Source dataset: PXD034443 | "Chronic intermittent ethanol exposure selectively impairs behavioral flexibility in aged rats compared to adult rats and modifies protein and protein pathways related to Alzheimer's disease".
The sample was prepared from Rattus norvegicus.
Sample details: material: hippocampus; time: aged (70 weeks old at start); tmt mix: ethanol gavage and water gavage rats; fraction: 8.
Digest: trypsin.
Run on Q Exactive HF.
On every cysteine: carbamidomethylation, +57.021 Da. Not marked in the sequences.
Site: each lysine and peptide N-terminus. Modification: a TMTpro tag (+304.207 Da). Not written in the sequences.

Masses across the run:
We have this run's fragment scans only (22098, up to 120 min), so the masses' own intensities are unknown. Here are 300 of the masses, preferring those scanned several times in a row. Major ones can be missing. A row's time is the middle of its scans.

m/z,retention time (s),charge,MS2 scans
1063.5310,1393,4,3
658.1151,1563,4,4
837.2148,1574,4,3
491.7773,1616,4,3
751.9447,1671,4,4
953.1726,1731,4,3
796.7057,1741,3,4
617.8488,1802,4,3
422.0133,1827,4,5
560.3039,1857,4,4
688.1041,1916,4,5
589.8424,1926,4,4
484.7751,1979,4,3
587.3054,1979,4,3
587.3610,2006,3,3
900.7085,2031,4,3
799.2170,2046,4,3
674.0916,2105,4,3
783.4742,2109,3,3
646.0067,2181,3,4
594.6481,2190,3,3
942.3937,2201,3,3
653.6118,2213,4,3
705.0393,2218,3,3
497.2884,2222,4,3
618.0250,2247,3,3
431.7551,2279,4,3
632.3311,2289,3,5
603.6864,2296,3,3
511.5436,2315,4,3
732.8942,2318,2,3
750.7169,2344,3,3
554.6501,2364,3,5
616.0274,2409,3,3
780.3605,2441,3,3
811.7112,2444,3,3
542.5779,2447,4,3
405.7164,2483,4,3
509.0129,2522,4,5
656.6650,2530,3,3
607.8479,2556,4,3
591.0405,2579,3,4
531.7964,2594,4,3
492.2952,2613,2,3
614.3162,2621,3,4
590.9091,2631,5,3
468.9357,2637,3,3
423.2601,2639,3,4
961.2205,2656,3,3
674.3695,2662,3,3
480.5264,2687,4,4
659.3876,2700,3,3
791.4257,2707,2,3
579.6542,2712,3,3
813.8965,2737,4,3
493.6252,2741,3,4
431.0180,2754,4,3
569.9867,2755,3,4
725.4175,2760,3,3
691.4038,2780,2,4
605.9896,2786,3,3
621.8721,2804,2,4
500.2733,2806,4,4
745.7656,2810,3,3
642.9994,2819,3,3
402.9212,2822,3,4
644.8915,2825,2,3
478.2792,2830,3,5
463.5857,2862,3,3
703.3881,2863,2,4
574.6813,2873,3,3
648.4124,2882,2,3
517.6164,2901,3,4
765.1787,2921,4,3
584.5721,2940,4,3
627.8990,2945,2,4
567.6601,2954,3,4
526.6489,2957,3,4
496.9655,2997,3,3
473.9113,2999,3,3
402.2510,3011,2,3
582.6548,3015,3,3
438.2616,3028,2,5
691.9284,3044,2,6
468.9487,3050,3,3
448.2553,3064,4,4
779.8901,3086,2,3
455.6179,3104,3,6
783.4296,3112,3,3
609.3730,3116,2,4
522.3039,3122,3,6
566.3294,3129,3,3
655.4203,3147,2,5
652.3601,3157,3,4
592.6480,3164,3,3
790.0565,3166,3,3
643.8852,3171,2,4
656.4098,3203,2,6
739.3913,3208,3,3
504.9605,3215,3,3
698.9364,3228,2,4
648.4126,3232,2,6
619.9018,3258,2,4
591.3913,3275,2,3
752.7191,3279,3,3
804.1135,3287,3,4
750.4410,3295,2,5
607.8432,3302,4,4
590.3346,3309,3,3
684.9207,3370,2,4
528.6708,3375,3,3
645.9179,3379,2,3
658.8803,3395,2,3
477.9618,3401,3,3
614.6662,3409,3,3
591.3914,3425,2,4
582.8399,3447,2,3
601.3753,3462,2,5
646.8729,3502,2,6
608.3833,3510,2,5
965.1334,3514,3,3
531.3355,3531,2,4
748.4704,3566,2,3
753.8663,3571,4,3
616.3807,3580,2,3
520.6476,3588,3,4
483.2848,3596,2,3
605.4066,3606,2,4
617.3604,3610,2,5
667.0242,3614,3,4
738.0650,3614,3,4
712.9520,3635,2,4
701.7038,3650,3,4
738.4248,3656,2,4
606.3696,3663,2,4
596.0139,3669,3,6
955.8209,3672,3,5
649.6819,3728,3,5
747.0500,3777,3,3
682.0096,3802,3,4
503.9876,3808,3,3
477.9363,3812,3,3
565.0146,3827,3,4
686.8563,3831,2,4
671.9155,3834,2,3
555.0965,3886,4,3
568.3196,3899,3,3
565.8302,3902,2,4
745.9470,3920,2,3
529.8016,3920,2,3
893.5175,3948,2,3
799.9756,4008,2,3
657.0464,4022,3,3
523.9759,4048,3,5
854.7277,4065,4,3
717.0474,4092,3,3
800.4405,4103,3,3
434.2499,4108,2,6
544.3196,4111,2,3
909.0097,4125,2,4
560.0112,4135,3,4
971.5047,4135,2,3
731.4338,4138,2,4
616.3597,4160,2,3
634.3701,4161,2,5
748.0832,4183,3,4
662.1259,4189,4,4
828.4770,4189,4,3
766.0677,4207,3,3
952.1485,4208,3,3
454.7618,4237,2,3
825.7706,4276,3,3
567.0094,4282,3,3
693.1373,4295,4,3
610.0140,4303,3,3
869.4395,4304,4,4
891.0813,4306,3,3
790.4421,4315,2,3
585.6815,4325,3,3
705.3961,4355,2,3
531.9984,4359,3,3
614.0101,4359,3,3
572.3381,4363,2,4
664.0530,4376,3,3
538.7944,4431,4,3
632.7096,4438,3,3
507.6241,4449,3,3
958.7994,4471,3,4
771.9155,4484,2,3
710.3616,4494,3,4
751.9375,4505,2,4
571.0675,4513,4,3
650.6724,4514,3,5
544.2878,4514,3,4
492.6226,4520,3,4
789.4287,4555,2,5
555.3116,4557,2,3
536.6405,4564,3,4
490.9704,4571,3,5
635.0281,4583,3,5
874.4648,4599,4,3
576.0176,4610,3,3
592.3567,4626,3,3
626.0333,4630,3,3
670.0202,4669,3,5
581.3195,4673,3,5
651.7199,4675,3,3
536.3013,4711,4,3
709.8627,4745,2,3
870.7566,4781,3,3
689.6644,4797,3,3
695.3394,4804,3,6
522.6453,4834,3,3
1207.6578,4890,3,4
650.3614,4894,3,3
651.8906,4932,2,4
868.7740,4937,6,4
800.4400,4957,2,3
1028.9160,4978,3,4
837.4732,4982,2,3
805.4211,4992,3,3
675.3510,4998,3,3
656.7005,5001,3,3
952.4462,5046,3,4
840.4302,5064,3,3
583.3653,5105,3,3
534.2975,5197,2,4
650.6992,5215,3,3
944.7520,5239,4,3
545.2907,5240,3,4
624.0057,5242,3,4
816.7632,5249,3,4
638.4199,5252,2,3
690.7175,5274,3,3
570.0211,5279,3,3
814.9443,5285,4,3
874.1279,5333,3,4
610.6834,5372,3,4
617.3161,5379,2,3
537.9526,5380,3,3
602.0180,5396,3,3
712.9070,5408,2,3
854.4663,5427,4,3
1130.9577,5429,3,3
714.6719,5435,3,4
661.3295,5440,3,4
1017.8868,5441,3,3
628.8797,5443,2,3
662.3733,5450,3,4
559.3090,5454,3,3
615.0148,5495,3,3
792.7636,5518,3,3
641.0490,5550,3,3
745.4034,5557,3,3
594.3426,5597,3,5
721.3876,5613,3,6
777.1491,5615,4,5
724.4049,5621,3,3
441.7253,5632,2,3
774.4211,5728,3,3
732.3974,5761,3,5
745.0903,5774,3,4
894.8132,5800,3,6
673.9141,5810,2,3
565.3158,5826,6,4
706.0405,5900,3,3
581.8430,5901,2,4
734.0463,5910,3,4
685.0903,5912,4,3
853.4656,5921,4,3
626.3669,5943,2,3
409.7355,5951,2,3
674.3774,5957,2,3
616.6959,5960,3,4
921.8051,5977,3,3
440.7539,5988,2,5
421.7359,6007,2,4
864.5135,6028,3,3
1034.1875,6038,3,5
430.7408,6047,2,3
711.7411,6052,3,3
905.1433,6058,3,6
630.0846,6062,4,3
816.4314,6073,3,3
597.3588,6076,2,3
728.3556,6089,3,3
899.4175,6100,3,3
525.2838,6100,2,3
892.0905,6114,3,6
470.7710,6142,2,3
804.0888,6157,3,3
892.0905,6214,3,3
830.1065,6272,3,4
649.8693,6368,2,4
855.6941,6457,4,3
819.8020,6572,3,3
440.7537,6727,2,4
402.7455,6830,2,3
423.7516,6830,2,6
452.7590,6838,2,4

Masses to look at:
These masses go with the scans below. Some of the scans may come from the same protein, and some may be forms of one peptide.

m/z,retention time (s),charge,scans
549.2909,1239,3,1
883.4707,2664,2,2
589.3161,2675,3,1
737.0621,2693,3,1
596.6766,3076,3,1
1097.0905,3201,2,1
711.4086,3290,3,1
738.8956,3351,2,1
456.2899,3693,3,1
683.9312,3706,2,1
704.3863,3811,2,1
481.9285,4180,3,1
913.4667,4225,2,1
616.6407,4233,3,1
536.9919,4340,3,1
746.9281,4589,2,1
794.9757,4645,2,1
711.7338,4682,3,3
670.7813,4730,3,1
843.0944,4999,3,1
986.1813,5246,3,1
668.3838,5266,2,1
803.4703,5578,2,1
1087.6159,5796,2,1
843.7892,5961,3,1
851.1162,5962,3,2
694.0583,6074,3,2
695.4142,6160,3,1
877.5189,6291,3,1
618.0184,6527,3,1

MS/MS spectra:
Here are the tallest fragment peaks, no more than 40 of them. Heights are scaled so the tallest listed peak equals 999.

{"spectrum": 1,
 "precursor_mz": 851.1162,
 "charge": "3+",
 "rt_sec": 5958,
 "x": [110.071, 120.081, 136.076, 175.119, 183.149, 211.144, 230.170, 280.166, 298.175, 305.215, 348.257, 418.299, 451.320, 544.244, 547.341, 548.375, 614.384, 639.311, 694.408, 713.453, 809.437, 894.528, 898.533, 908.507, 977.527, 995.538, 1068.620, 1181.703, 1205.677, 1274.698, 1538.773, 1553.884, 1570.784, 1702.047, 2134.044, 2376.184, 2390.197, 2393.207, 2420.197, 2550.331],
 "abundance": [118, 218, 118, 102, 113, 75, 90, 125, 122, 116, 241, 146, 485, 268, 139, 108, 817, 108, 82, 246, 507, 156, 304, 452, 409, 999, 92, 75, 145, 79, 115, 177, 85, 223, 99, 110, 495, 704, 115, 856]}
Peak annotations: none
Proposed sequence: no reliable match

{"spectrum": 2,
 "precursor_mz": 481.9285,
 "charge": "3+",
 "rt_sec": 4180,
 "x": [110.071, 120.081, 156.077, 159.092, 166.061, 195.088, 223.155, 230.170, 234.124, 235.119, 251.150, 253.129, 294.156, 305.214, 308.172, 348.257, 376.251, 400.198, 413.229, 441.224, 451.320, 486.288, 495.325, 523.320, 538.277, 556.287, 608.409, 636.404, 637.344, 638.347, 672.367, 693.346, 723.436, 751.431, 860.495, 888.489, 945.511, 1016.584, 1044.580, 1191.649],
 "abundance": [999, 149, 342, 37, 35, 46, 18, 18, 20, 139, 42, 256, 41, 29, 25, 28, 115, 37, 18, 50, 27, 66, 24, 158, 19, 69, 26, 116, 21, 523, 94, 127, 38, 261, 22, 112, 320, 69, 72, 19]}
Peak annotations:
  156.08 y_1 +H
  253.13 y_2 +P
  400.20 y_3 +F
  556.29 y_5 +GV
  693.35 y_6 +H
  376.25 b_1 +A
  523.32 b_2 +F
  638.35 b_3 +D
  751.43 b_4 +L
  888.49 b_5 +H
  945.51 b_6 +G
  1044.58 b_7 +V
  1191.65 b_8 +F
  235.12 y_2-H2O
  348.26 a_1
  495.33 a_2
  723.44 a_4
  860.50 a_5
  1016.58 a_7
  195.09 int. HG
  223.16 int. LH-CO
  251.15 int. LH
  294.16 int. HGV
  308.17 int. LHG
  441.22 int. HGVF
  110.07 imm. H
  120.08 imm. F
  305.21 intact tag
Proposed sequence: AFDLHGVFPH
Estimated confidence: very strong, 99%
Source protein: Basement membrane-specific heparan sulfate proteoglycan core protein (Lama1, D4A409)

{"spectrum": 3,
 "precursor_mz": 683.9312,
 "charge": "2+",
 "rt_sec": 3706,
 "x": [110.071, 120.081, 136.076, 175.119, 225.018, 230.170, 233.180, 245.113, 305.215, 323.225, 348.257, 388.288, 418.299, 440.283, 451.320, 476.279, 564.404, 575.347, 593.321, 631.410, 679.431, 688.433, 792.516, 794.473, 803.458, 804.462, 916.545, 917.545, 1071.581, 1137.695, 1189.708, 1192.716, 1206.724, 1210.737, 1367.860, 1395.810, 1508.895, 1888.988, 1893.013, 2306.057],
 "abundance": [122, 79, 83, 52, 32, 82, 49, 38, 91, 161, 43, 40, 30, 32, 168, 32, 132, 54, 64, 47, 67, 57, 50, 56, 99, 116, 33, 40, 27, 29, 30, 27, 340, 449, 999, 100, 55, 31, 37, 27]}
Peak annotations:
  451.32 y_1 +K
  564.40 y_2 +I
  679.43 y_3 +D
  792.52 y_4 +L
  476.28 b_2 +GN
  575.35 b_3 +V
  688.43 b_4 +L
  803.46 b_5 +D
  916.55 b_6 +I
  305.22 intact tag
Proposed sequence: GNVLDIK
Estimated confidence: very strong, 99%
Source protein: Coronin (Coro2b, F1LMV9)

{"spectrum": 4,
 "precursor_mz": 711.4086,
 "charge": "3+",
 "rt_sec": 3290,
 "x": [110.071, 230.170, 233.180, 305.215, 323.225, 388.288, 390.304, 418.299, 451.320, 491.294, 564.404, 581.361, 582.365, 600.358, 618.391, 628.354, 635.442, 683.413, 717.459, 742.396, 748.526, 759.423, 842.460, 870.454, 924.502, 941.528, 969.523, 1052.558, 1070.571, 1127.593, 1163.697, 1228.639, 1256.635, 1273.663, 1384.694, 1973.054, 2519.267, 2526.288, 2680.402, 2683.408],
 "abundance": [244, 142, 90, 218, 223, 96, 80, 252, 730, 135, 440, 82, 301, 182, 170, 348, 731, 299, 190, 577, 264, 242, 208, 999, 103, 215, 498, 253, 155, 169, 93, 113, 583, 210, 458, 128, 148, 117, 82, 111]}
Peak annotations:
  451.32 y_1 +K
  564.40 y_2 +I
  635.44 y_3 +A
  748.53 y_4 +I
  1163.70 y_8
  491.29 b_1 +W
  628.35 b_2 +H
  742.40 b_3 +N
  870.45 b_4 +Q
  969.52 b_5 +V
  1070.57 b_6 +T
  1127.59 b_7 +G
  1256.64 b_8 +E
  1384.69 b_9 +Q
  1052.56 b_6-H2O
  600.36 a_2
  842.46 a_4
  941.53 a_5
  1228.64 a_8
  110.07 imm. H
  305.22 intact tag
Proposed sequence: WHNQVTGEQIAIK
Estimated confidence: very strong, 99%
Source protein: Inhibitor of nuclear factor kappa-B kinase subunit beta (Ikbkb, Q9QY78)

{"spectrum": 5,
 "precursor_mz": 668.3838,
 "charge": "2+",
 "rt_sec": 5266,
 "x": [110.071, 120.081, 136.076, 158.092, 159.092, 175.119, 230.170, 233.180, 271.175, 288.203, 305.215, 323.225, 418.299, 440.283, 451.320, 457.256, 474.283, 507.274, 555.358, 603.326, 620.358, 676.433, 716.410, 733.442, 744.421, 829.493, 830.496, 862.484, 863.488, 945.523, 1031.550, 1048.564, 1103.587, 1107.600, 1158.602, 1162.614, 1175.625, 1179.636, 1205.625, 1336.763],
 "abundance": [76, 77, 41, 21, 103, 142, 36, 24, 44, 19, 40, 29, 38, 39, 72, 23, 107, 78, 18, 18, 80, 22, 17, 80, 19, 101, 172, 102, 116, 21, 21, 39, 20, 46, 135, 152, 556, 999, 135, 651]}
Peak annotations:
  175.12 y_1 +R
  288.20 y_2 +I
  474.28 y_3 +W
  603.33 y_4 +E
  716.41 y_5 +L
  829.49 y_6 +L
  507.27 b_2 +SD
  620.36 b_3 +L
  733.44 b_4 +L
  862.48 b_5 +E
  1048.56 b_6 +W
  158.09 y_1-NH3
  271.18 y_2-NH3
  457.26 y_3-NH3
  159.09 imm. W
  305.22 intact tag
Proposed sequence: SDLLEWIR
Estimated confidence: very strong, 99%
Source protein: Alpha-actinin-1 (Actn1, Q9Z1P2) (or a close relative)

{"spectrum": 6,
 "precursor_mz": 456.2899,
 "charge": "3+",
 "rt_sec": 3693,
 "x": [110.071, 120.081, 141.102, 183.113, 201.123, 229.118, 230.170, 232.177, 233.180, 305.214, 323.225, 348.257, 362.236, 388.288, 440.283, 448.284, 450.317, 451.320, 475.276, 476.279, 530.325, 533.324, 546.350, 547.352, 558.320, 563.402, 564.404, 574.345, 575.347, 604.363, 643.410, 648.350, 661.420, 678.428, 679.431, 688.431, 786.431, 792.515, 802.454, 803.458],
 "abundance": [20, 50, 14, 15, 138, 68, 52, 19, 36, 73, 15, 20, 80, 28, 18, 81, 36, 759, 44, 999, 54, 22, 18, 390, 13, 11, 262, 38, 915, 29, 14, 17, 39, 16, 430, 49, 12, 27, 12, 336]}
The same neutral mass as scan 3, at another charge and at about the same time. Recurring here: that scan's b_2, b_3, b_4, b_5, y_1, y_2, y_3 and y_4.
Peak annotations:
  451.32 y_1 +K
  564.40 y_2 +I
  679.43 y_3 +D
  792.52 y_4 +L
  362.24 b_1 +G
  476.28 b_2 +N
  575.35 b_3 +V
  688.43 b_4 +L
  803.46 b_5 +D
  661.42 y_3-H2O
  558.32 b_3-NH3
  786.43 b_5-NH3
  448.28 a_2
  547.35 a_3
  201.12 int. LD-CO
  229.12 int. LD
  305.21 intact tag
Proposed sequence: GNVLDIK
Estimated confidence: very strong, 99%
Source protein: Coronin (Coro2b, F1LMV9)

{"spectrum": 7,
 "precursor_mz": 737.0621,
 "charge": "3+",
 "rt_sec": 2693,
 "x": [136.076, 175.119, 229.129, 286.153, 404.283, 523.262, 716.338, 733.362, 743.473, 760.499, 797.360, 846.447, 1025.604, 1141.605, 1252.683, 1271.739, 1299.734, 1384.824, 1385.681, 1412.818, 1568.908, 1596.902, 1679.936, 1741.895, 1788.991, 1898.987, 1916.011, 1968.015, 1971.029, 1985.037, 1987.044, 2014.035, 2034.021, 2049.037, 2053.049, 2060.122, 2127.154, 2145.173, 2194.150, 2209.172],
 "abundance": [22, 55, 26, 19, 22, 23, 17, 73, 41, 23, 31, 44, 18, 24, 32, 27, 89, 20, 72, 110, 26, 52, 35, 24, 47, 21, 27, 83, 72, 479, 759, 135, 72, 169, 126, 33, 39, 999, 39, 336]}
Peak annotations:
  175.12 y_1 +R
  797.36 y_6
  404.28 b_1 +V
  760.50 b_4 +LSR
  1299.73 b_9
  1412.82 b_10 +L
  1596.90 b_12 +PS
  286.15 y_2-NH3
  733.36 y_6-CH4SO
  846.45 y_7-CH4SO
  1385.68 y_12-CH4SO
  716.34 y_12-H2O++
  1741.90 y_15-CH4SO
  743.47 b_4-NH3
  1025.60 b_7-NH3
  1679.94 b_13-CH4SO
  1271.74 a_9
  1384.82 a_10
  1568.91 a_12
  2209.17 p
  136.08 imm. Y
Proposed sequence: VLSRPNAQELPSM(ox)YQR
Estimated confidence: strong, 90%
Source protein: Prohibitin-2 (Phb2, Q5XIH7)

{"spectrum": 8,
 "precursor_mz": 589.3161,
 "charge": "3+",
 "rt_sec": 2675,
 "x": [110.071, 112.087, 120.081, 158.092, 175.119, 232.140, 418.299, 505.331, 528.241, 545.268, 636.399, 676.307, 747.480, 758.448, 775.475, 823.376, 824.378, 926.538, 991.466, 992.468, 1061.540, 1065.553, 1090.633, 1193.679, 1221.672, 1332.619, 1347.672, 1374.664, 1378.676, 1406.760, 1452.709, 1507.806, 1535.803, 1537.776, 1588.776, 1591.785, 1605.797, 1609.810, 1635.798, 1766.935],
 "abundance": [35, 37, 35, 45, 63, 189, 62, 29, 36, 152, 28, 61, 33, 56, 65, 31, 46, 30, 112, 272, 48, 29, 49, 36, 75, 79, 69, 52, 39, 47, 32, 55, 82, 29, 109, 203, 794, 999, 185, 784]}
Peak annotations:
  175.12 y_1 +R
  232.14 y_2 +G
  545.27 y_5 +PSE
  676.31 y_6 +M
  823.38 y_7 +F
  991.47 y_9 +PA
  418.30 b_1 +L
  505.33 b_2 +S
  775.48 b_4 +NR
  1090.63 b_7 +PAF
  1221.67 b_8 +M
  158.09 y_1-NH3
  528.24 y_5-NH3
  758.45 b_4-NH3
  926.54 b_6-NH3
  747.48 a_4
  1193.68 a_8
  112.09 imm. R-NH3
  120.08 imm. F
Proposed sequence: LSNRPAFMPSEGR
Estimated confidence: very strong, 99%
Source protein: Alpha-actinin-1 (Actn1, Q9Z1P2) (or a close relative)

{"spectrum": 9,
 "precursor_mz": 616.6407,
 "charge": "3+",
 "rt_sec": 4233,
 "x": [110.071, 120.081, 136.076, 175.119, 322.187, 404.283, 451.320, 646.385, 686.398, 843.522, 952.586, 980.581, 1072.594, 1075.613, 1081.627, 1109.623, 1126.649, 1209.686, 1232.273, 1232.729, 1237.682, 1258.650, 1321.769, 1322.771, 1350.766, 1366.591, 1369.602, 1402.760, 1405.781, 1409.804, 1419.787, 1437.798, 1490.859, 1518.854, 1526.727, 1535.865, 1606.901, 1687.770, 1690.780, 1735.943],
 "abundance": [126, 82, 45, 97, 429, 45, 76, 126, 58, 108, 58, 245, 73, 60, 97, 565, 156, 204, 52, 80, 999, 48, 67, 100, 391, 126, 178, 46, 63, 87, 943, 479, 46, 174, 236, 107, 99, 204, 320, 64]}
Peak annotations: none
Proposed sequence: not identified

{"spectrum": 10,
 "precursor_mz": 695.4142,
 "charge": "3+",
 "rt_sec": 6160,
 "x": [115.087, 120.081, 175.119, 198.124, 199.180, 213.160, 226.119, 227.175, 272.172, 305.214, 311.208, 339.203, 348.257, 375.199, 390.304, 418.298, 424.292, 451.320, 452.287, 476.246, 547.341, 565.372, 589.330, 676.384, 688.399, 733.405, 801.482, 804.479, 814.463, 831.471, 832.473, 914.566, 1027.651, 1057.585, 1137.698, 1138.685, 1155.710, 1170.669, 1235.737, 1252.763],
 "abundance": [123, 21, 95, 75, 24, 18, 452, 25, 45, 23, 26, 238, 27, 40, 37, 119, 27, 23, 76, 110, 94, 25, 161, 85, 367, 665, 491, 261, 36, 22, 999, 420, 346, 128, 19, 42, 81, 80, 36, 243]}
Peak annotations:
  175.12 y_1 +R
  375.20 y_3 +AE
  476.25 y_4 +T
  589.33 y_5 +L
  688.40 y_6 +V
  801.48 y_7 +I
  914.57 y_8 +L
  1027.65 y_9 +L
  1155.71 y_10 +Q
  1252.76 y_11 +P
  418.30 b_1 +I
  547.34 b_2 +E
  676.38 b_3 +E
  733.41 b_4 +G
  832.47 b_5 +V
  1057.59 b_7 +PQ
  1170.67 b_8 +L
  1137.70 y_10-H2O
  1138.69 y_10-NH3
  1235.74 y_11-NH3
  814.46 b_5-H2O
  390.30 a_1
  804.48 a_5
  198.12 int. PQ-CO
  199.18 int. LL-CO
  213.16 int. IV
  226.12 int. PQ
  227.18 int. LL
  339.20 int. PQL
  452.29 int. PQLL
  565.37 int. PQLLI
  305.21 intact tag
Proposed sequence: IEEGVPQLLIVLTAER
Estimated confidence: very strong, 99%
Source protein: Collagen alpha-3(VI) chain (Col6a3, A0A8I6AHL9)

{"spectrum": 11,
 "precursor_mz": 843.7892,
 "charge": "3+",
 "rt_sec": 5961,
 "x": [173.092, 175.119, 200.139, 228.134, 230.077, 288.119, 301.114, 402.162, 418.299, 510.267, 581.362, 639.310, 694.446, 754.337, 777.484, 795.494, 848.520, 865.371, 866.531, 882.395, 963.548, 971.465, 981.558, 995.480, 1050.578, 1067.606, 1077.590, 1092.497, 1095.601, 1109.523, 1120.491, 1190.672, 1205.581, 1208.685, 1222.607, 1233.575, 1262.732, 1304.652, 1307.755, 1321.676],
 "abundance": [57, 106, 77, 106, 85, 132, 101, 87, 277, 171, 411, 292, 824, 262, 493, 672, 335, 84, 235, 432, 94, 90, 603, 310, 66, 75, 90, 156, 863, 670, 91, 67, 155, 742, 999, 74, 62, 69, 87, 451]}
Peak annotations:
  175.12 y_1 +R
  510.27 y_4 +SFT
  639.31 y_5 +E
  754.34 y_6 +D
  882.40 y_7 +Q
  995.48 y_8 +L
  1109.52 y_9 +N
  1222.61 y_10 +L
  1321.68 y_11 +V
  418.30 b_1 +I
  581.36 b_2 +Y
  694.45 b_3 +L
  795.49 b_4 +T
  866.53 b_5 +A
  981.56 b_6 +D
  1095.60 b_7 +N
  1208.69 b_8 +L
  1307.76 b_9 +V
  865.37 y_7-NH3
  1092.50 y_9-NH3
  1205.58 y_10-NH3
  1304.65 y_11-NH3
  777.48 b_4-H2O
  848.52 b_5-H2O
  963.55 b_6-H2O
  1077.59 b_7-H2O
  1190.67 b_8-H2O
  1067.61 a_7
  173.09 int. TA
  200.14 int. NL-CO
  228.13 int. NL
  230.08 int. DN
  288.12 int. TAD
  301.11 int. ADN
  402.16 int. TADN
Proposed sequence: IYLTADNLVLNLQDESFTR
Estimated confidence: very strong, 99%
Source protein: Prohibitin-2 (Phb2, Q5XIH7)

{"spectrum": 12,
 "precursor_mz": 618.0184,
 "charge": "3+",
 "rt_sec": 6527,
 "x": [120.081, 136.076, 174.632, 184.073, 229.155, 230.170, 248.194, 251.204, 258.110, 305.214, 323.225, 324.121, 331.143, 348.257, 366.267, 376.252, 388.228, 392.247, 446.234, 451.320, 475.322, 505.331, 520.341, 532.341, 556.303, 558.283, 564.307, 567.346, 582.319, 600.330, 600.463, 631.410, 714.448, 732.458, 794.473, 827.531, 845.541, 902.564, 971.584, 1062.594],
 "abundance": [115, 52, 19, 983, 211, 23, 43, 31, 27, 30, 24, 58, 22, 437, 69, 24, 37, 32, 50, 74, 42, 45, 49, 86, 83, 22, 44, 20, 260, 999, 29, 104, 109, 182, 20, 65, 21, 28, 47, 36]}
Peak annotations:
  229.16 y_2 +PL
  376.25 b_1 +A
  475.32 b_2 +V
  532.34 b_3 +G
  631.41 b_4 +V
  732.46 b_5 +T
  845.54 b_6 +I
  902.56 b_7 +G
  1062.59 b_8 +C
  714.45 b_5-H2O
  827.53 b_6-H2O
  348.26 a_1
  331.14 int. IGC
  120.08 imm. F
  305.21 intact tag
Proposed sequence: AVGVTIGCILGMFPL
Estimated confidence: very strong, 99%
Source protein: RCG59713 (Tmem65, A6HRK7)

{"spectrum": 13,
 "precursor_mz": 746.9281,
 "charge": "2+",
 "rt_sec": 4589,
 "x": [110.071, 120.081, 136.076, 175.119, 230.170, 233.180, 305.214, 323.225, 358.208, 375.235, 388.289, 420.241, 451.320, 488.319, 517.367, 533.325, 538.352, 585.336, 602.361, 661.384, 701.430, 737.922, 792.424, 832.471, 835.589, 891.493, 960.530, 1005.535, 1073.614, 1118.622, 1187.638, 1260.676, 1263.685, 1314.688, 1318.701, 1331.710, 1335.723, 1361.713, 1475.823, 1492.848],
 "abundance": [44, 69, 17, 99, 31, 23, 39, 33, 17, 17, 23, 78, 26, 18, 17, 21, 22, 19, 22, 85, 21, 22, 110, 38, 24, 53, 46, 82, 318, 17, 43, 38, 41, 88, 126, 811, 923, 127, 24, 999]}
Peak annotations:
  175.12 y_1 +R
  375.24 y_3 +SL
  488.32 y_4 +I
  602.36 y_5 +N
  701.43 y_6 +V
  832.47 y_7 +M
  960.53 y_8 +Q
  1073.61 y_9 +L
  420.24 b_1 +D
  533.33 b_2 +L
  661.38 b_3 +Q
  792.42 b_4 +M
  891.49 b_5 +V
  1005.54 b_6 +N
  1118.62 b_7 +I
  358.21 y_3-NH3
  585.34 y_5-NH3
  1187.64 b_8-H2O
  737.92 p-H2O++
  1492.85 p
  305.21 intact tag
Proposed sequence: DLQMVNISLR
Estimated confidence: very strong, 99%
Source protein: Prohibitin-2 (Phb2, Q5XIH7)

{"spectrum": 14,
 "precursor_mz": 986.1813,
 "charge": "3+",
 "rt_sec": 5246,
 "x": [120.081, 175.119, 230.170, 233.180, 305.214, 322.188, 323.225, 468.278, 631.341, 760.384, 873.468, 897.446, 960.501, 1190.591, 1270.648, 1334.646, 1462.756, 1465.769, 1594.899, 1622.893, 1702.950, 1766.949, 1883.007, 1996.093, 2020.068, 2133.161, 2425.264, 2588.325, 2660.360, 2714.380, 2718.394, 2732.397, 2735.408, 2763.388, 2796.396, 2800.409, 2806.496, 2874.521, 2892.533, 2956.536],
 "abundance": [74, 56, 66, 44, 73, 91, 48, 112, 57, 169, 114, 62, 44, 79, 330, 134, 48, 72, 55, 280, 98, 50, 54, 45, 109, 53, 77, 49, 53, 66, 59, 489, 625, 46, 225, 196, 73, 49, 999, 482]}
Peak annotations:
  175.12 y_1 +R
  322.19 y_2 +F
  1334.65 y_10
  1766.95 y_11 +K
  468.28 b_1 +Y
  631.34 b_2 +Y
  760.38 b_3 +E
  873.47 b_4 +I
  960.50 b_5 +S
  1190.59 b_7 +TE
  1622.89 b_8 +K
  1883.01 b_10 +PY
  1996.09 b_11 +L
  897.45 y_7-CH4SO
  1270.65 y_10-CH4SO
  1702.95 y_11-CH4SO
  2020.07 y_14-CH4SO
  2133.16 y_15-CH4SO
  2425.26 y_17-CH4SO
  1594.90 a_8
  2956.54 p
  120.08 imm. F
  305.21 intact tag
Proposed sequence: YYEISTEKPYLSYLM(ox)EFR
Estimated confidence: very strong, 99%
Source protein: Coronin (Coro2b, F1LMV9)

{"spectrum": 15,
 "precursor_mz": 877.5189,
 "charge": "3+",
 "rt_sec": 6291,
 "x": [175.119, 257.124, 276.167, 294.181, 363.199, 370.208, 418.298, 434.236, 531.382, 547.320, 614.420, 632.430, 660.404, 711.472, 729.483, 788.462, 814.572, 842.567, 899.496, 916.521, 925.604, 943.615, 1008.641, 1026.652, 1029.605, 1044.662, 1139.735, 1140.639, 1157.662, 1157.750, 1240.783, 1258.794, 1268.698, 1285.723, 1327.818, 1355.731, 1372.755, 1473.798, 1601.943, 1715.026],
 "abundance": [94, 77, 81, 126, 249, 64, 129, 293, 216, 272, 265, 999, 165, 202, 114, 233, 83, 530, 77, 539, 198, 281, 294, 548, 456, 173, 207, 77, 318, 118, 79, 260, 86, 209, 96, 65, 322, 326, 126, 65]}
Peak annotations:
  175.12 y_1 +R
  276.17 y_2 +T
  363.20 y_3 +S
  434.24 y_4 +A
  547.32 y_5 +L
  660.40 y_6 +I
  788.46 y_7 +Q
  916.52 y_8 +Q
  1029.61 y_9 +I
  1157.66 y_10 +Q
  1285.72 y_11 +Q
  1372.76 y_12 +S
  1473.80 y_13 +T
  418.30 b_1 +L
  531.38 b_2 +L
  632.43 b_3 +T
  729.48 b_4 +P
  842.57 b_5 +I
  943.62 b_6 +T
  1044.66 b_7 +T
  1157.75 b_8 +L
  1258.79 b_9 +T
  1601.94 b_12 +SQQ
  1715.03 b_13 +I
  899.50 y_8-NH3
  1140.64 y_10-NH3
  1268.70 y_11-NH3
  1355.73 y_12-NH3
  614.42 b_3-H2O
  711.47 b_4-H2O
  925.60 b_6-H2O
  1026.65 b_7-H2O
  1139.74 b_8-H2O
  1240.78 b_9-H2O
  1327.82 b_10-H2O
  814.57 a_5
  257.12 int. QQ
  370.21 int. QQI
Proposed sequence: LLTPITTLTSQQIQQILASTR
Estimated confidence: very strong, 99%
Source protein: Collagen alpha-3(VI) chain (Col6a3, A0A8I6AHL9)

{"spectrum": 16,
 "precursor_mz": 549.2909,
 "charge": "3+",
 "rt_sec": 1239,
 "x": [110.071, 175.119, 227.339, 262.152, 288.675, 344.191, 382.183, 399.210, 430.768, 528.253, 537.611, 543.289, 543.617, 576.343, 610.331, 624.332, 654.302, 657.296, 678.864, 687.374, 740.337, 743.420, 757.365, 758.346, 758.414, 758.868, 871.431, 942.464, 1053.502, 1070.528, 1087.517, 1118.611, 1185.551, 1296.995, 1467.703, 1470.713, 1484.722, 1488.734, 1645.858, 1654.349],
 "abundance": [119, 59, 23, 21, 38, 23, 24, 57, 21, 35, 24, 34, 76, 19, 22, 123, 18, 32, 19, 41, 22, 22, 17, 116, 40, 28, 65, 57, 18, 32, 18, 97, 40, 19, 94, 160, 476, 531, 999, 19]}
Peak annotations:
  175.12 y_1 +R
  262.15 y_2 +S
  399.21 y_3 +H
  528.25 y_4 +E
  657.30 y_5 +E
  758.35 y_6 +T
  871.43 y_7 +L
  942.46 y_8 +A
  1070.53 y_9 +Q
  1185.55 y_10 +D
  576.34 b_2 +RD
  288.68 b_2++
  1118.61 b_7
  624.33 b_8++ +E
  382.18 y_3-NH3
  740.34 y_6-H2O
  1053.50 y_9-NH3
  687.37 b_3-NH3
  344.19 b_3-NH3++
  758.41 b_4-NH3
  543.29 p-H2O+++
  543.62 p-NH3+++
  1645.86 p
  110.07 imm. H
Proposed sequence: RDQALTEEHSR
Estimated confidence: very strong, 99%
Source protein: Alpha-actinin-1 (Actn1, Q9Z1P2)

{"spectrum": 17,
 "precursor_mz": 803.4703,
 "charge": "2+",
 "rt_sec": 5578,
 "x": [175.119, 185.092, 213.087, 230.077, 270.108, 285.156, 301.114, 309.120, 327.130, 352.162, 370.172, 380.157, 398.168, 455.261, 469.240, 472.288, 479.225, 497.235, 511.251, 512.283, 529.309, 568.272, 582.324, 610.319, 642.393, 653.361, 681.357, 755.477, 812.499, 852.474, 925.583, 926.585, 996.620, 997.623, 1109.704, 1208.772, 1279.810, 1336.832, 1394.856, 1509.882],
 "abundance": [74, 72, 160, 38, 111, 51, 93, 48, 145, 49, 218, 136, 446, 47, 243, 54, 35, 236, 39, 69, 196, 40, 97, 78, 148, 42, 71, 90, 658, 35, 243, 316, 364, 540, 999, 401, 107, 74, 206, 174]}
Peak annotations: none
Proposed sequence: no peptide assigned

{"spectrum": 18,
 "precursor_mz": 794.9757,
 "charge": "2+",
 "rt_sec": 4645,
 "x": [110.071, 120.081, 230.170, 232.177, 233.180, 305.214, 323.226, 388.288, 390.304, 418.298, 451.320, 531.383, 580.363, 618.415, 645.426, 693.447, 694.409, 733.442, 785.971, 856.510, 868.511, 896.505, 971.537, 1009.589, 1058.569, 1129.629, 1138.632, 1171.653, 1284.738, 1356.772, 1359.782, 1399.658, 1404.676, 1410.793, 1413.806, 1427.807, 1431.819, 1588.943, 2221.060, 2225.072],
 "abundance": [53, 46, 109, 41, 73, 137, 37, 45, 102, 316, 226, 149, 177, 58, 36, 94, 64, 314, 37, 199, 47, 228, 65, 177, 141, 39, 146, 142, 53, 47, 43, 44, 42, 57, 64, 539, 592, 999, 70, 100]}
Peak annotations:
  451.32 y_1 +K
  580.36 y_2 +E
  693.45 y_3 +I
  856.51 y_4 +Y
  971.54 y_5 +D
  1058.57 y_6 +S
  1171.65 y_7 +L
  418.30 b_1 +L
  531.38 b_2 +L
  618.42 b_3 +S
  733.44 b_4 +D
  896.51 b_5 +Y
  1009.59 b_6 +I
  1138.63 b_7 +E
  390.30 a_1
  868.51 a_5
  785.97 p-H2O++
  1588.94 p
  305.21 intact tag
Proposed sequence: LLSDYIEK
Estimated confidence: very strong, 99%
Source protein: CCM2 scaffold protein (Ccm2, B1H273)

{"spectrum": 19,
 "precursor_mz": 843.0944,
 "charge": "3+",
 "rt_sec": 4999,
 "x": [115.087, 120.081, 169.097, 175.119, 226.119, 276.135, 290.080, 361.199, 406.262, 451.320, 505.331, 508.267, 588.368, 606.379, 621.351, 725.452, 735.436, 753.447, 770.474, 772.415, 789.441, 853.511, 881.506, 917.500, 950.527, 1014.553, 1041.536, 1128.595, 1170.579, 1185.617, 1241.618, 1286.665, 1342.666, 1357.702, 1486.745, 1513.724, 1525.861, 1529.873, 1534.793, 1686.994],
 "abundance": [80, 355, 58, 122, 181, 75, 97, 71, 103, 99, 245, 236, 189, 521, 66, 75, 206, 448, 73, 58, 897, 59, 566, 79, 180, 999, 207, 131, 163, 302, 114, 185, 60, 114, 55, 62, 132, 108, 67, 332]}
Peak annotations:
  175.12 y_1 +R
  361.20 y_2 +W
  508.27 y_3 +F
  621.35 y_4 +I
  789.44 y_6 +PA
  917.50 y_7 +Q
  1014.55 y_8 +P
  1128.60 y_9 +N
  1185.62 y_10 +G
  1286.67 y_11 +T
  1357.70 y_12 +A
  1486.75 y_13 +E
  406.26 b_1 +T
  505.33 b_2 +V
  606.38 b_3 +T
  753.45 b_4 +F
  881.51 b_5 +Q
  1041.54 b_6 +C
  1170.58 b_7 +E
  1241.62 b_8 +A
  1342.67 b_9 +T
  1513.72 b_11 +GN
  772.42 y_6-NH3
  588.37 b_3-H2O
  735.44 b_4-H2O
  725.45 a_4
  853.51 a_5
  169.10 int. PA
  226.12 int. PQ
  276.14 int. FQ
  290.08 int. CE
  120.08 imm. F
Proposed sequence: TVTFQCEATGNPQPAIFWR
Estimated confidence: very strong, 99%
Source protein: Roundabout homolog 1 (Robo1, O55005)

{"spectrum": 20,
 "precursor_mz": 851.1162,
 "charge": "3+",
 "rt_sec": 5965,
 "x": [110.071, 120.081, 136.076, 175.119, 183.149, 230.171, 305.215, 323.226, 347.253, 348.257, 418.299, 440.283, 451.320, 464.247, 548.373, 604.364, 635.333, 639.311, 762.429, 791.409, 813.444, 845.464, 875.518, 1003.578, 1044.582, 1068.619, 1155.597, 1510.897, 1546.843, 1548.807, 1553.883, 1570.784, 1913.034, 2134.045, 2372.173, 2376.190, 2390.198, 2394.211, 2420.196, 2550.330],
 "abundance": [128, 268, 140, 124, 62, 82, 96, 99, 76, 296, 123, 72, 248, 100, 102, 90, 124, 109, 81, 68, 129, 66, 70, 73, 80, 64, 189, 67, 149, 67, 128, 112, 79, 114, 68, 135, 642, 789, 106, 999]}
Peak annotations:
  175.12 y_1 +R
  639.31 y_5
  1570.78 y_13
  2134.05 y_18
  418.30 b_1 +I
  1913.03 b_14
  120.08 imm. F
  136.08 imm. Y
  305.22 intact tag
Proposed sequence: IYLTADNLVLNLQDESFTR + a sodium ion in place of a proton (+21.982 Da) (site open)
Estimated confidence: very weak, 30%
Alternatives: other (moderate, 70%)
Source protein: Prohibitin-2 (Phb2, Q5XIH7), if the peptide is right

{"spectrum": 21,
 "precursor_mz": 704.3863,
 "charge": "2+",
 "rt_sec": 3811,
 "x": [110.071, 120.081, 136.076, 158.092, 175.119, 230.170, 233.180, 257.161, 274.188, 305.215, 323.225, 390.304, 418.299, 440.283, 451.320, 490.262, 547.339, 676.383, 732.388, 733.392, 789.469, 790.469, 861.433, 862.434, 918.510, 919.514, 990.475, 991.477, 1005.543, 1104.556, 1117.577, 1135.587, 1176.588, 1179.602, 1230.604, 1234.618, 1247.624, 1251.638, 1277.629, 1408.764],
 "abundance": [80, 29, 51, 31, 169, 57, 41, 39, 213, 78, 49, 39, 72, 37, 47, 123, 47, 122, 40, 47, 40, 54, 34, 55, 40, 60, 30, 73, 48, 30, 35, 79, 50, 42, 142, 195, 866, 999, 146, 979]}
Peak annotations:
  175.12 y_1 +R
  274.19 y_2 +V
  490.26 y_4 +SE
  732.39 y_6 +LE
  861.43 y_7 +E
  990.48 y_8 +E
  418.30 b_1 +I
  547.34 b_2 +E
  676.38 b_3 +E
  789.47 b_4 +L
  918.51 b_5 +E
  1005.54 b_6 +S
  158.09 y_1-NH3
  257.16 y_2-NH3
  390.30 a_1
  305.22 intact tag
Proposed sequence: IEELESEVR
Estimated confidence: very strong, 99%
Source protein: Homer protein homolog 2 (Homer2, O88801)

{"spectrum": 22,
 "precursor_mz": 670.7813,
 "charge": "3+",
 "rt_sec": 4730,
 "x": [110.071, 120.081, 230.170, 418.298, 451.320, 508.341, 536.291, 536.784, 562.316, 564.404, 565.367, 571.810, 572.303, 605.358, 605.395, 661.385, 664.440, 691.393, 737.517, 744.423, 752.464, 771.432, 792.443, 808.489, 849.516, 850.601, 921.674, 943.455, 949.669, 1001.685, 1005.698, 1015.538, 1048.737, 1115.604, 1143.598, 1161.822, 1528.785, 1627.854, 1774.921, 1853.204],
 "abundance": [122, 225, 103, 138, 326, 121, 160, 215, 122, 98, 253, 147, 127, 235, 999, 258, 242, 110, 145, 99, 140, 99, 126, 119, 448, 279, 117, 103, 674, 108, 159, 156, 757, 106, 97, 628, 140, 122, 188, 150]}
Peak annotations:
  451.32 y_1 +K
  508.34 y_2 +G
  605.40 y_3 +P
  752.46 y_4 +F
  849.52 y_5 +P
  737.52 b_1 +K
  850.60 b_2 +L
  949.67 b_3 +V
  1048.74 b_4 +V
  1161.82 b_5 +L
  921.67 a_3
  120.08 imm. F
Proposed sequence: KLVVLPFPGK
Estimated confidence: very strong, 99%
Source protein: Fetuin-B (Fetub, Q9QX79)

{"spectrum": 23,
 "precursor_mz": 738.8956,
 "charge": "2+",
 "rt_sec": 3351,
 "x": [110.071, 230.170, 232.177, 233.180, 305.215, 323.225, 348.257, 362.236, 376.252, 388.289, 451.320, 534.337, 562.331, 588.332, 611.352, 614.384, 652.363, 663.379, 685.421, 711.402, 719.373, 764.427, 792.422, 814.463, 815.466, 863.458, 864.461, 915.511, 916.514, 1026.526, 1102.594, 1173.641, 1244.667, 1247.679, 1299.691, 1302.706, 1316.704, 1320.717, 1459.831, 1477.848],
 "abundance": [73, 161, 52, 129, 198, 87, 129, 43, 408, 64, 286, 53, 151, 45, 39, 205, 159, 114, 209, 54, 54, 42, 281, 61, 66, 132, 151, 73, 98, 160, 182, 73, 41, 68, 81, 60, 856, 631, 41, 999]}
Peak annotations:
  451.32 y_1 +K
  611.35 y_2 +C
  362.24 b_1 +G
  588.33 b_3 +PE
  719.37 b_4 +M
  305.22 intact tag
Proposed sequence: GPEMFCK
Estimated confidence: strong, 90%
Source protein: Basement membrane-specific heparan sulfate proteoglycan core protein (Lama1, D4A409)
Probable second peptide in the scan: AWTEAYK (2+), giving b_2 562.33, y_2 614.38, b_3 663.38, y_3 685.42, b_4 792.42, y_4 814.46, b_5 863.46, y_5 915.51, b_6 1026.53

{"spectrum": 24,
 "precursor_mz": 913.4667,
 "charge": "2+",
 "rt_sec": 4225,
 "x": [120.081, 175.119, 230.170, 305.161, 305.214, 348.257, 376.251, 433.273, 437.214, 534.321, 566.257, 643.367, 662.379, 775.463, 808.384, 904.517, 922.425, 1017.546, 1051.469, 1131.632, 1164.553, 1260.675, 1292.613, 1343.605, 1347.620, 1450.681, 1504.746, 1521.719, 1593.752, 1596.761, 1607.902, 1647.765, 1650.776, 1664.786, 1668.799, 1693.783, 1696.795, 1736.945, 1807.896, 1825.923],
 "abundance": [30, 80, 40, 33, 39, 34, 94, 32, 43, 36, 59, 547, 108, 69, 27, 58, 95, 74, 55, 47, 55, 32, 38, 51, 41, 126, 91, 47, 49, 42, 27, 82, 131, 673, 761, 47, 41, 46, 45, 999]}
Peak annotations:
  175.12 y_1 +R
  437.21 y_3 +DF
  566.26 y_4 +E
  808.38 y_6 +IE
  922.43 y_7 +N
  1051.47 y_8 +E
  1164.55 y_9 +I
  1292.61 y_10 +Q
  1450.68 y_12 +GT
  376.25 b_1 +A
  433.27 b_2 +G
  534.32 b_3 +T
  662.38 b_4 +Q
  775.46 b_5 +I
  1131.63 b_8 +ENI
  1260.68 b_9 +E
  1504.75 b_11 +ED
  305.16 y_2-NH3
  348.26 a_1
  1825.92 p
  120.08 imm. F
  305.21 intact tag
Proposed sequence: AGTQIENIEEDFR
Estimated confidence: very strong, 99%
Source protein: Alpha-actinin-1 (Actn1, Q9Z1P2)

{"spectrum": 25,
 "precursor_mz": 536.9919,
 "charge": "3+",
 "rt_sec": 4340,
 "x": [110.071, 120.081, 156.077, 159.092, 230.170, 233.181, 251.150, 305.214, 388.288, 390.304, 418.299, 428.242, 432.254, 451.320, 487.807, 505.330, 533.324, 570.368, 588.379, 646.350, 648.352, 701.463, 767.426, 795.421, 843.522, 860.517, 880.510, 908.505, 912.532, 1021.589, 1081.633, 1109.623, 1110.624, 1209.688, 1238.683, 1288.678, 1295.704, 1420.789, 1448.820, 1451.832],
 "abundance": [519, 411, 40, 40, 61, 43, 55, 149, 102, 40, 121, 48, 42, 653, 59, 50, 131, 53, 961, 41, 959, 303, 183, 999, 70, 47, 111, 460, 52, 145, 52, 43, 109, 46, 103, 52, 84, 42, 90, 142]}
Peak annotations:
  451.32 y_1 +K
  588.38 y_2 +H
  701.46 y_3 +L
  418.30 b_1 +I
  533.32 b_2 +D
  648.35 b_3 +D
  795.42 b_4 +F
  908.51 b_5 +I
  1021.59 b_6 +L
  570.37 y_2-H2O
  390.30 a_1
  505.33 a_2
  767.43 a_4
  880.51 a_5
  251.15 int. LH
  110.07 imm. H
  120.08 imm. F
  305.21 intact tag
Proposed sequence: IDDFILHK
Estimated confidence: very strong, 99%
Source protein: Protein kinase C theta type (Prkcq, Q9WTQ0)

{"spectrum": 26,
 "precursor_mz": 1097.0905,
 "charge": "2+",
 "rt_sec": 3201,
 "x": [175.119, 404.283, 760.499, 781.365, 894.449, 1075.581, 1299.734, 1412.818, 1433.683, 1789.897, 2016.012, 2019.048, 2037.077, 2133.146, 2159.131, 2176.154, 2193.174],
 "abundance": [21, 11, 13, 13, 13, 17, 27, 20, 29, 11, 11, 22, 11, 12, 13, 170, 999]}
Against scan 7, this peptide measures about 16.00 Da lighter. Recurring here: scan 7's b_1, b_4, b_9, b_10 and y_1. Shifted by that mass: scan 7's y_6 to 781.37.
Peak annotations:
  175.12 y_1 +R
  781.37 y_6
  894.45 y_7 +L
  1433.68 y_12
  1789.90 y_15 +LSR
  404.28 b_1 +V
  760.50 b_4 +LSR
  1299.73 b_9
  1412.82 b_10 +L
  2019.05 b_15
  2193.17 p
Proposed sequence: VLSRPNAQELPSMYQR
Estimated confidence: strong, 90%
Source protein: Prohibitin-2 (Phb2, Q5XIH7)

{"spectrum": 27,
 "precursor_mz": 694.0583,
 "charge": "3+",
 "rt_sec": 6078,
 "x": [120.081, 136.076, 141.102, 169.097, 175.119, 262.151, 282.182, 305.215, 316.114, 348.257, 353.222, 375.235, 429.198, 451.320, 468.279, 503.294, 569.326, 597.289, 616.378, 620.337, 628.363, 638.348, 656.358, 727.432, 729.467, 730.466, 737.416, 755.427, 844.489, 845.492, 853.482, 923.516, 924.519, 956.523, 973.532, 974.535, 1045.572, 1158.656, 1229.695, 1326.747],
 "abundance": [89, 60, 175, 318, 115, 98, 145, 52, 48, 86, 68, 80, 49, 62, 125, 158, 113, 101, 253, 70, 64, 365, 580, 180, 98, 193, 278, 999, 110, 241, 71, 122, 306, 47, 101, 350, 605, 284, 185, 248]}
Peak annotations:
  175.12 y_1 +R
  262.15 y_2 +S
  375.24 y_3 +L
  503.29 y_4 +Q
  616.38 y_5 +L
  729.47 y_6 +I
  844.49 y_7 +D
  973.53 y_8 +E
  468.28 b_1 +Y
  569.33 b_2 +T
  656.36 b_3 +S
  755.43 b_4 +V
  923.52 b_6 +PA
  638.35 b_3-H2O
  737.42 b_4-H2O
  628.36 a_3
  727.43 a_4
  141.10 int. PA-CO
  169.10 int. PA
  282.18 int. PAL
  316.11 int. AED
  353.22 int. PALA
  429.20 int. LAED
  597.29 int. PALAED
  136.08 imm. Y
  305.22 intact tag
Proposed sequence: YTSVPALAEDILQLSR
Estimated confidence: very strong, 99%
Source protein: Mitoguardin 2 (Miga2, A6JTY1)

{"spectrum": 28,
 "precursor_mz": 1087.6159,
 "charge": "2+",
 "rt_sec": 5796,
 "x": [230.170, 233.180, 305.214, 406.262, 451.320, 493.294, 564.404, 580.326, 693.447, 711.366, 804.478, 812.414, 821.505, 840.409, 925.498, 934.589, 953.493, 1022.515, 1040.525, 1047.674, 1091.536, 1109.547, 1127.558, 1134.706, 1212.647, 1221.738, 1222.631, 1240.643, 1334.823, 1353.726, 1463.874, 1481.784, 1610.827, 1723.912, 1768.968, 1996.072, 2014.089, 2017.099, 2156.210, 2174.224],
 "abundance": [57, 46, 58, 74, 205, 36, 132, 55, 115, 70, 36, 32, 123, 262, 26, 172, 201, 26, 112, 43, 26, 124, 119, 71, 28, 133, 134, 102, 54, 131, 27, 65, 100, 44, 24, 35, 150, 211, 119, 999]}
Peak annotations:
  451.32 y_1 +K
  564.40 y_2 +L
  693.45 y_3 +E
  821.51 y_4 +Q
  934.59 y_5 +L
  1047.67 y_6 +I
  1134.71 y_7 +S
  1221.74 y_8 +S
  1334.82 y_9 +I
  1463.87 y_10 +E
  1768.97 y_13 +SSM
  406.26 b_1 +T
  493.29 b_2 +S
  580.33 b_3 +S
  711.37 b_4 +M
  840.41 b_5 +E
  953.49 b_6 +I
  1040.53 b_7 +S
  1127.56 b_8 +S
  1240.64 b_9 +I
  1353.73 b_10 +L
  1481.78 b_11 +Q
  1610.83 b_12 +E
  1723.91 b_13 +L
  804.48 y_4-NH3
  1022.52 b_7-H2O
  1109.55 b_8-H2O
  1222.63 b_9-H2O
  812.41 a_5
  925.50 a_6
  1212.65 a_9
  2174.22 p
  305.21 intact tag
Proposed sequence: TSSMEISSILQELK
Estimated confidence: very strong, 99%
Source protein: Centrosomal protein 170 (Cep170, A0A0G2K315)

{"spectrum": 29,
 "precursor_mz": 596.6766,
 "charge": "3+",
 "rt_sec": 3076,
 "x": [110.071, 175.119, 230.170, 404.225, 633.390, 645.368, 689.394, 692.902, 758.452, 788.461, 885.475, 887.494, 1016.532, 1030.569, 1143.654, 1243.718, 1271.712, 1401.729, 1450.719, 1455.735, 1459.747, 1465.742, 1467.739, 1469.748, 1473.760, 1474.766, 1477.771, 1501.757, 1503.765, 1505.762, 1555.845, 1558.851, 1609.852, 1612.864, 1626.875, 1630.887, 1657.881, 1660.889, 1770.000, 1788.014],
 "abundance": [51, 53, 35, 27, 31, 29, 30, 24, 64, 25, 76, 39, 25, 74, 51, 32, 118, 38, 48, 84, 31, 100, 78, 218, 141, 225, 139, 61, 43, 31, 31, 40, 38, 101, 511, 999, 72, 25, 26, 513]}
Peak annotations: none
Proposed sequence: no confident match

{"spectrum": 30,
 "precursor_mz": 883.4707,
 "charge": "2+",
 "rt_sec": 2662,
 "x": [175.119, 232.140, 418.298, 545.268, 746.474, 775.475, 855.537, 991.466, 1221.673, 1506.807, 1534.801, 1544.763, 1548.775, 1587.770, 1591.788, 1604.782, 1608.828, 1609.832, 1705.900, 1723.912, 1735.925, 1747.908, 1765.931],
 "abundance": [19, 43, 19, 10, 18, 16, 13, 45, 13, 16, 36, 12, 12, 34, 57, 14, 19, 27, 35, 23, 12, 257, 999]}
Same neutral mass as scan 8, in a different charge state and at about the same time. The peaks in common include that scan's b_1, b_4, b_8, y_1, y_2, y_5 and y_9.
Peak annotations:
  175.12 y_1 +R
  232.14 y_2 +G
  545.27 y_5 +PSE
  991.47 y_9
  418.30 b_1 +L
  775.48 b_4 +SNR
  1221.67 b_8
  1534.80 b_11 +PSE
  1506.81 a_11
  1765.93 p
Proposed sequence: LSNRPAFMPSEGR
Estimated confidence: strong, 90%
Source protein: Alpha-actinin-1 (Actn1, Q9Z1P2) (or a close relative)

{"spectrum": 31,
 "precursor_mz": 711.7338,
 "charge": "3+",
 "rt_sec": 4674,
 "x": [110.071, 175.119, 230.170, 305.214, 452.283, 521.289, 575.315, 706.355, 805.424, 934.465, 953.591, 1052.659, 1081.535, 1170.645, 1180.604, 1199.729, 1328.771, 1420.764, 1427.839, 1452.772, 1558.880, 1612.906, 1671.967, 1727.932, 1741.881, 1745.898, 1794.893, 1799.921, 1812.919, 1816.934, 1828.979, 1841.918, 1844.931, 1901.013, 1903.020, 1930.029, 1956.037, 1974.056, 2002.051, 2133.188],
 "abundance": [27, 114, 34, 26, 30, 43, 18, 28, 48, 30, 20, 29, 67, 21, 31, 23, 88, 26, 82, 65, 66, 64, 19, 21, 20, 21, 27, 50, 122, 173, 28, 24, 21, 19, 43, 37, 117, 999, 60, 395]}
Peak annotations:
  175.12 y_1 +R
  575.32 y_5
  706.36 y_6 +M
  805.42 y_7 +V
  934.47 y_8 +E
  1081.54 y_9 +F
  1180.60 y_10 +V
  1612.91 y_11 +K
  1727.93 y_12 +D
  521.29 b_2 +TD
  953.59 b_3 +K
  1052.66 b_4 +V
  1199.73 b_5 +F
  1328.77 b_6 +E
  1427.84 b_7 +V
  1558.88 b_8 +M
  1671.97 b_9 +L
  2133.19 p
  305.21 intact tag
Proposed sequence: TDKVFEVMLATDR
Estimated confidence: very strong, 99%
Source protein: Protein-L-isoaspartate(D-aspartate) O-methyltransferase (Pcmt1, P22062)

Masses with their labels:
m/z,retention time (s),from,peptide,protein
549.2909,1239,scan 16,RDQALTEEHSR,Actn1
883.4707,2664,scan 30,LSNRPAFMPSEGR,Actn1 (or a close relative)
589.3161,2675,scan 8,LSNRPAFMPSEGR,Actn1 (or a close relative)
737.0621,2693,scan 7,VLSRPNAQELPSM(ox)YQR,Phb2
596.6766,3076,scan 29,unassigned,-
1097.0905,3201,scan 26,VLSRPNAQELPSMYQR,Phb2
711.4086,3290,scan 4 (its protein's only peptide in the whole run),WHNQVTGEQIAIK,Ikbkb (rests on one peptide)
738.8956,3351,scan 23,GPEMFCK,Lama1
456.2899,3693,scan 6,GNVLDIK,Coro2b
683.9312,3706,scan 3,GNVLDIK,Coro2b
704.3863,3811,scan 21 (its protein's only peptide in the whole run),IEELESEVR,Homer2 (rests on one peptide)
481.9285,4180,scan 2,AFDLHGVFPH,Lama1
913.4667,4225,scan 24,AGTQIENIEEDFR,Actn1
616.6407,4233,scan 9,unassigned,-
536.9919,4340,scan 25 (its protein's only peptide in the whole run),IDDFILHK,Prkcq (rests on one peptide)
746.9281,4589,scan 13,DLQMVNISLR,Phb2
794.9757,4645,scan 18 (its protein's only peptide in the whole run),LLSDYIEK,Ccm2 (rests on one peptide)
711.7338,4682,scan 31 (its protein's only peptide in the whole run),TDKVFEVMLATDR,Pcmt1 (rests on one peptide)
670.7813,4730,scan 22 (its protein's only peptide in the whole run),KLVVLPFPGK,Fetub (rests on one peptide)
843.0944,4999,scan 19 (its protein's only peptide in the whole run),TVTFQCEATGNPQPAIFWR,Robo1 (rests on one peptide)
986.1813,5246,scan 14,YYEISTEKPYLSYLM(ox)EFR,Coro2b
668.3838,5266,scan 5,SDLLEWIR,Actn1 (or a close relative)
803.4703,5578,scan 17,unassigned,-
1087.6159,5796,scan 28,TSSMEISSILQELK,Cep170
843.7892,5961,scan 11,IYLTADNLVLNLQDESFTR,Phb2
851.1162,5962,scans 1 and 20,IYLTADNLVLNLQDESFTR + a sodium ion in place of a proton (+21.982 Da) (site open) (only a guess),"Phb2, if the peptide is right"
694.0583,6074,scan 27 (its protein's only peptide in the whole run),YTSVPALAEDILQLSR,Miga2 (rests on one peptide)
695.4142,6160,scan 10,IEEGVPQLLIVLTAER,Col6a3
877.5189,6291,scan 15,LLTPITTLTSQQIQQILASTR,Col6a3
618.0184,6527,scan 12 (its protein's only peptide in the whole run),AVGVTIGCILGMFPL,Tmem65 (rests on one peptide)

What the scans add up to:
- Scans 2 and 23: 2 peptides of Basement membrane-specific heparan sulfate proteoglycan core protein (Lama1, D4A409). These scans cover residues 52-58 and 3067-3076 of its 3083 residues.
- Scans 3, 6 and 14: 2 peptides of Coronin (Coro2b, F1LMV9). These scans cover residues 88-94 and 297-314 of its 480 residues.
- Scans 5, 8, 16, 24 and 30: 4 peptides of Alpha-actinin-1 (Actn1, Q9Z1P2). These scans cover residues 48-60, 284-291, 347-359 and 614-624 of its 892 residues. 2 of the peptides could also come from a close relative.
- Scans 7, 11, 13 and 26: 3 peptides of Prohibitin-2 (Phb2, Q5XIH7). These scans cover residues 98-123 and 271-289 of its 299 residues. Scan 20 may belong here too.
- Scans 10 and 15: 2 peptides of Collagen alpha-3(VI) chain (Col6a3, A0A8I6AHL9). These scans cover residues 1126-1141 and 1402-1422 of its 3316 residues.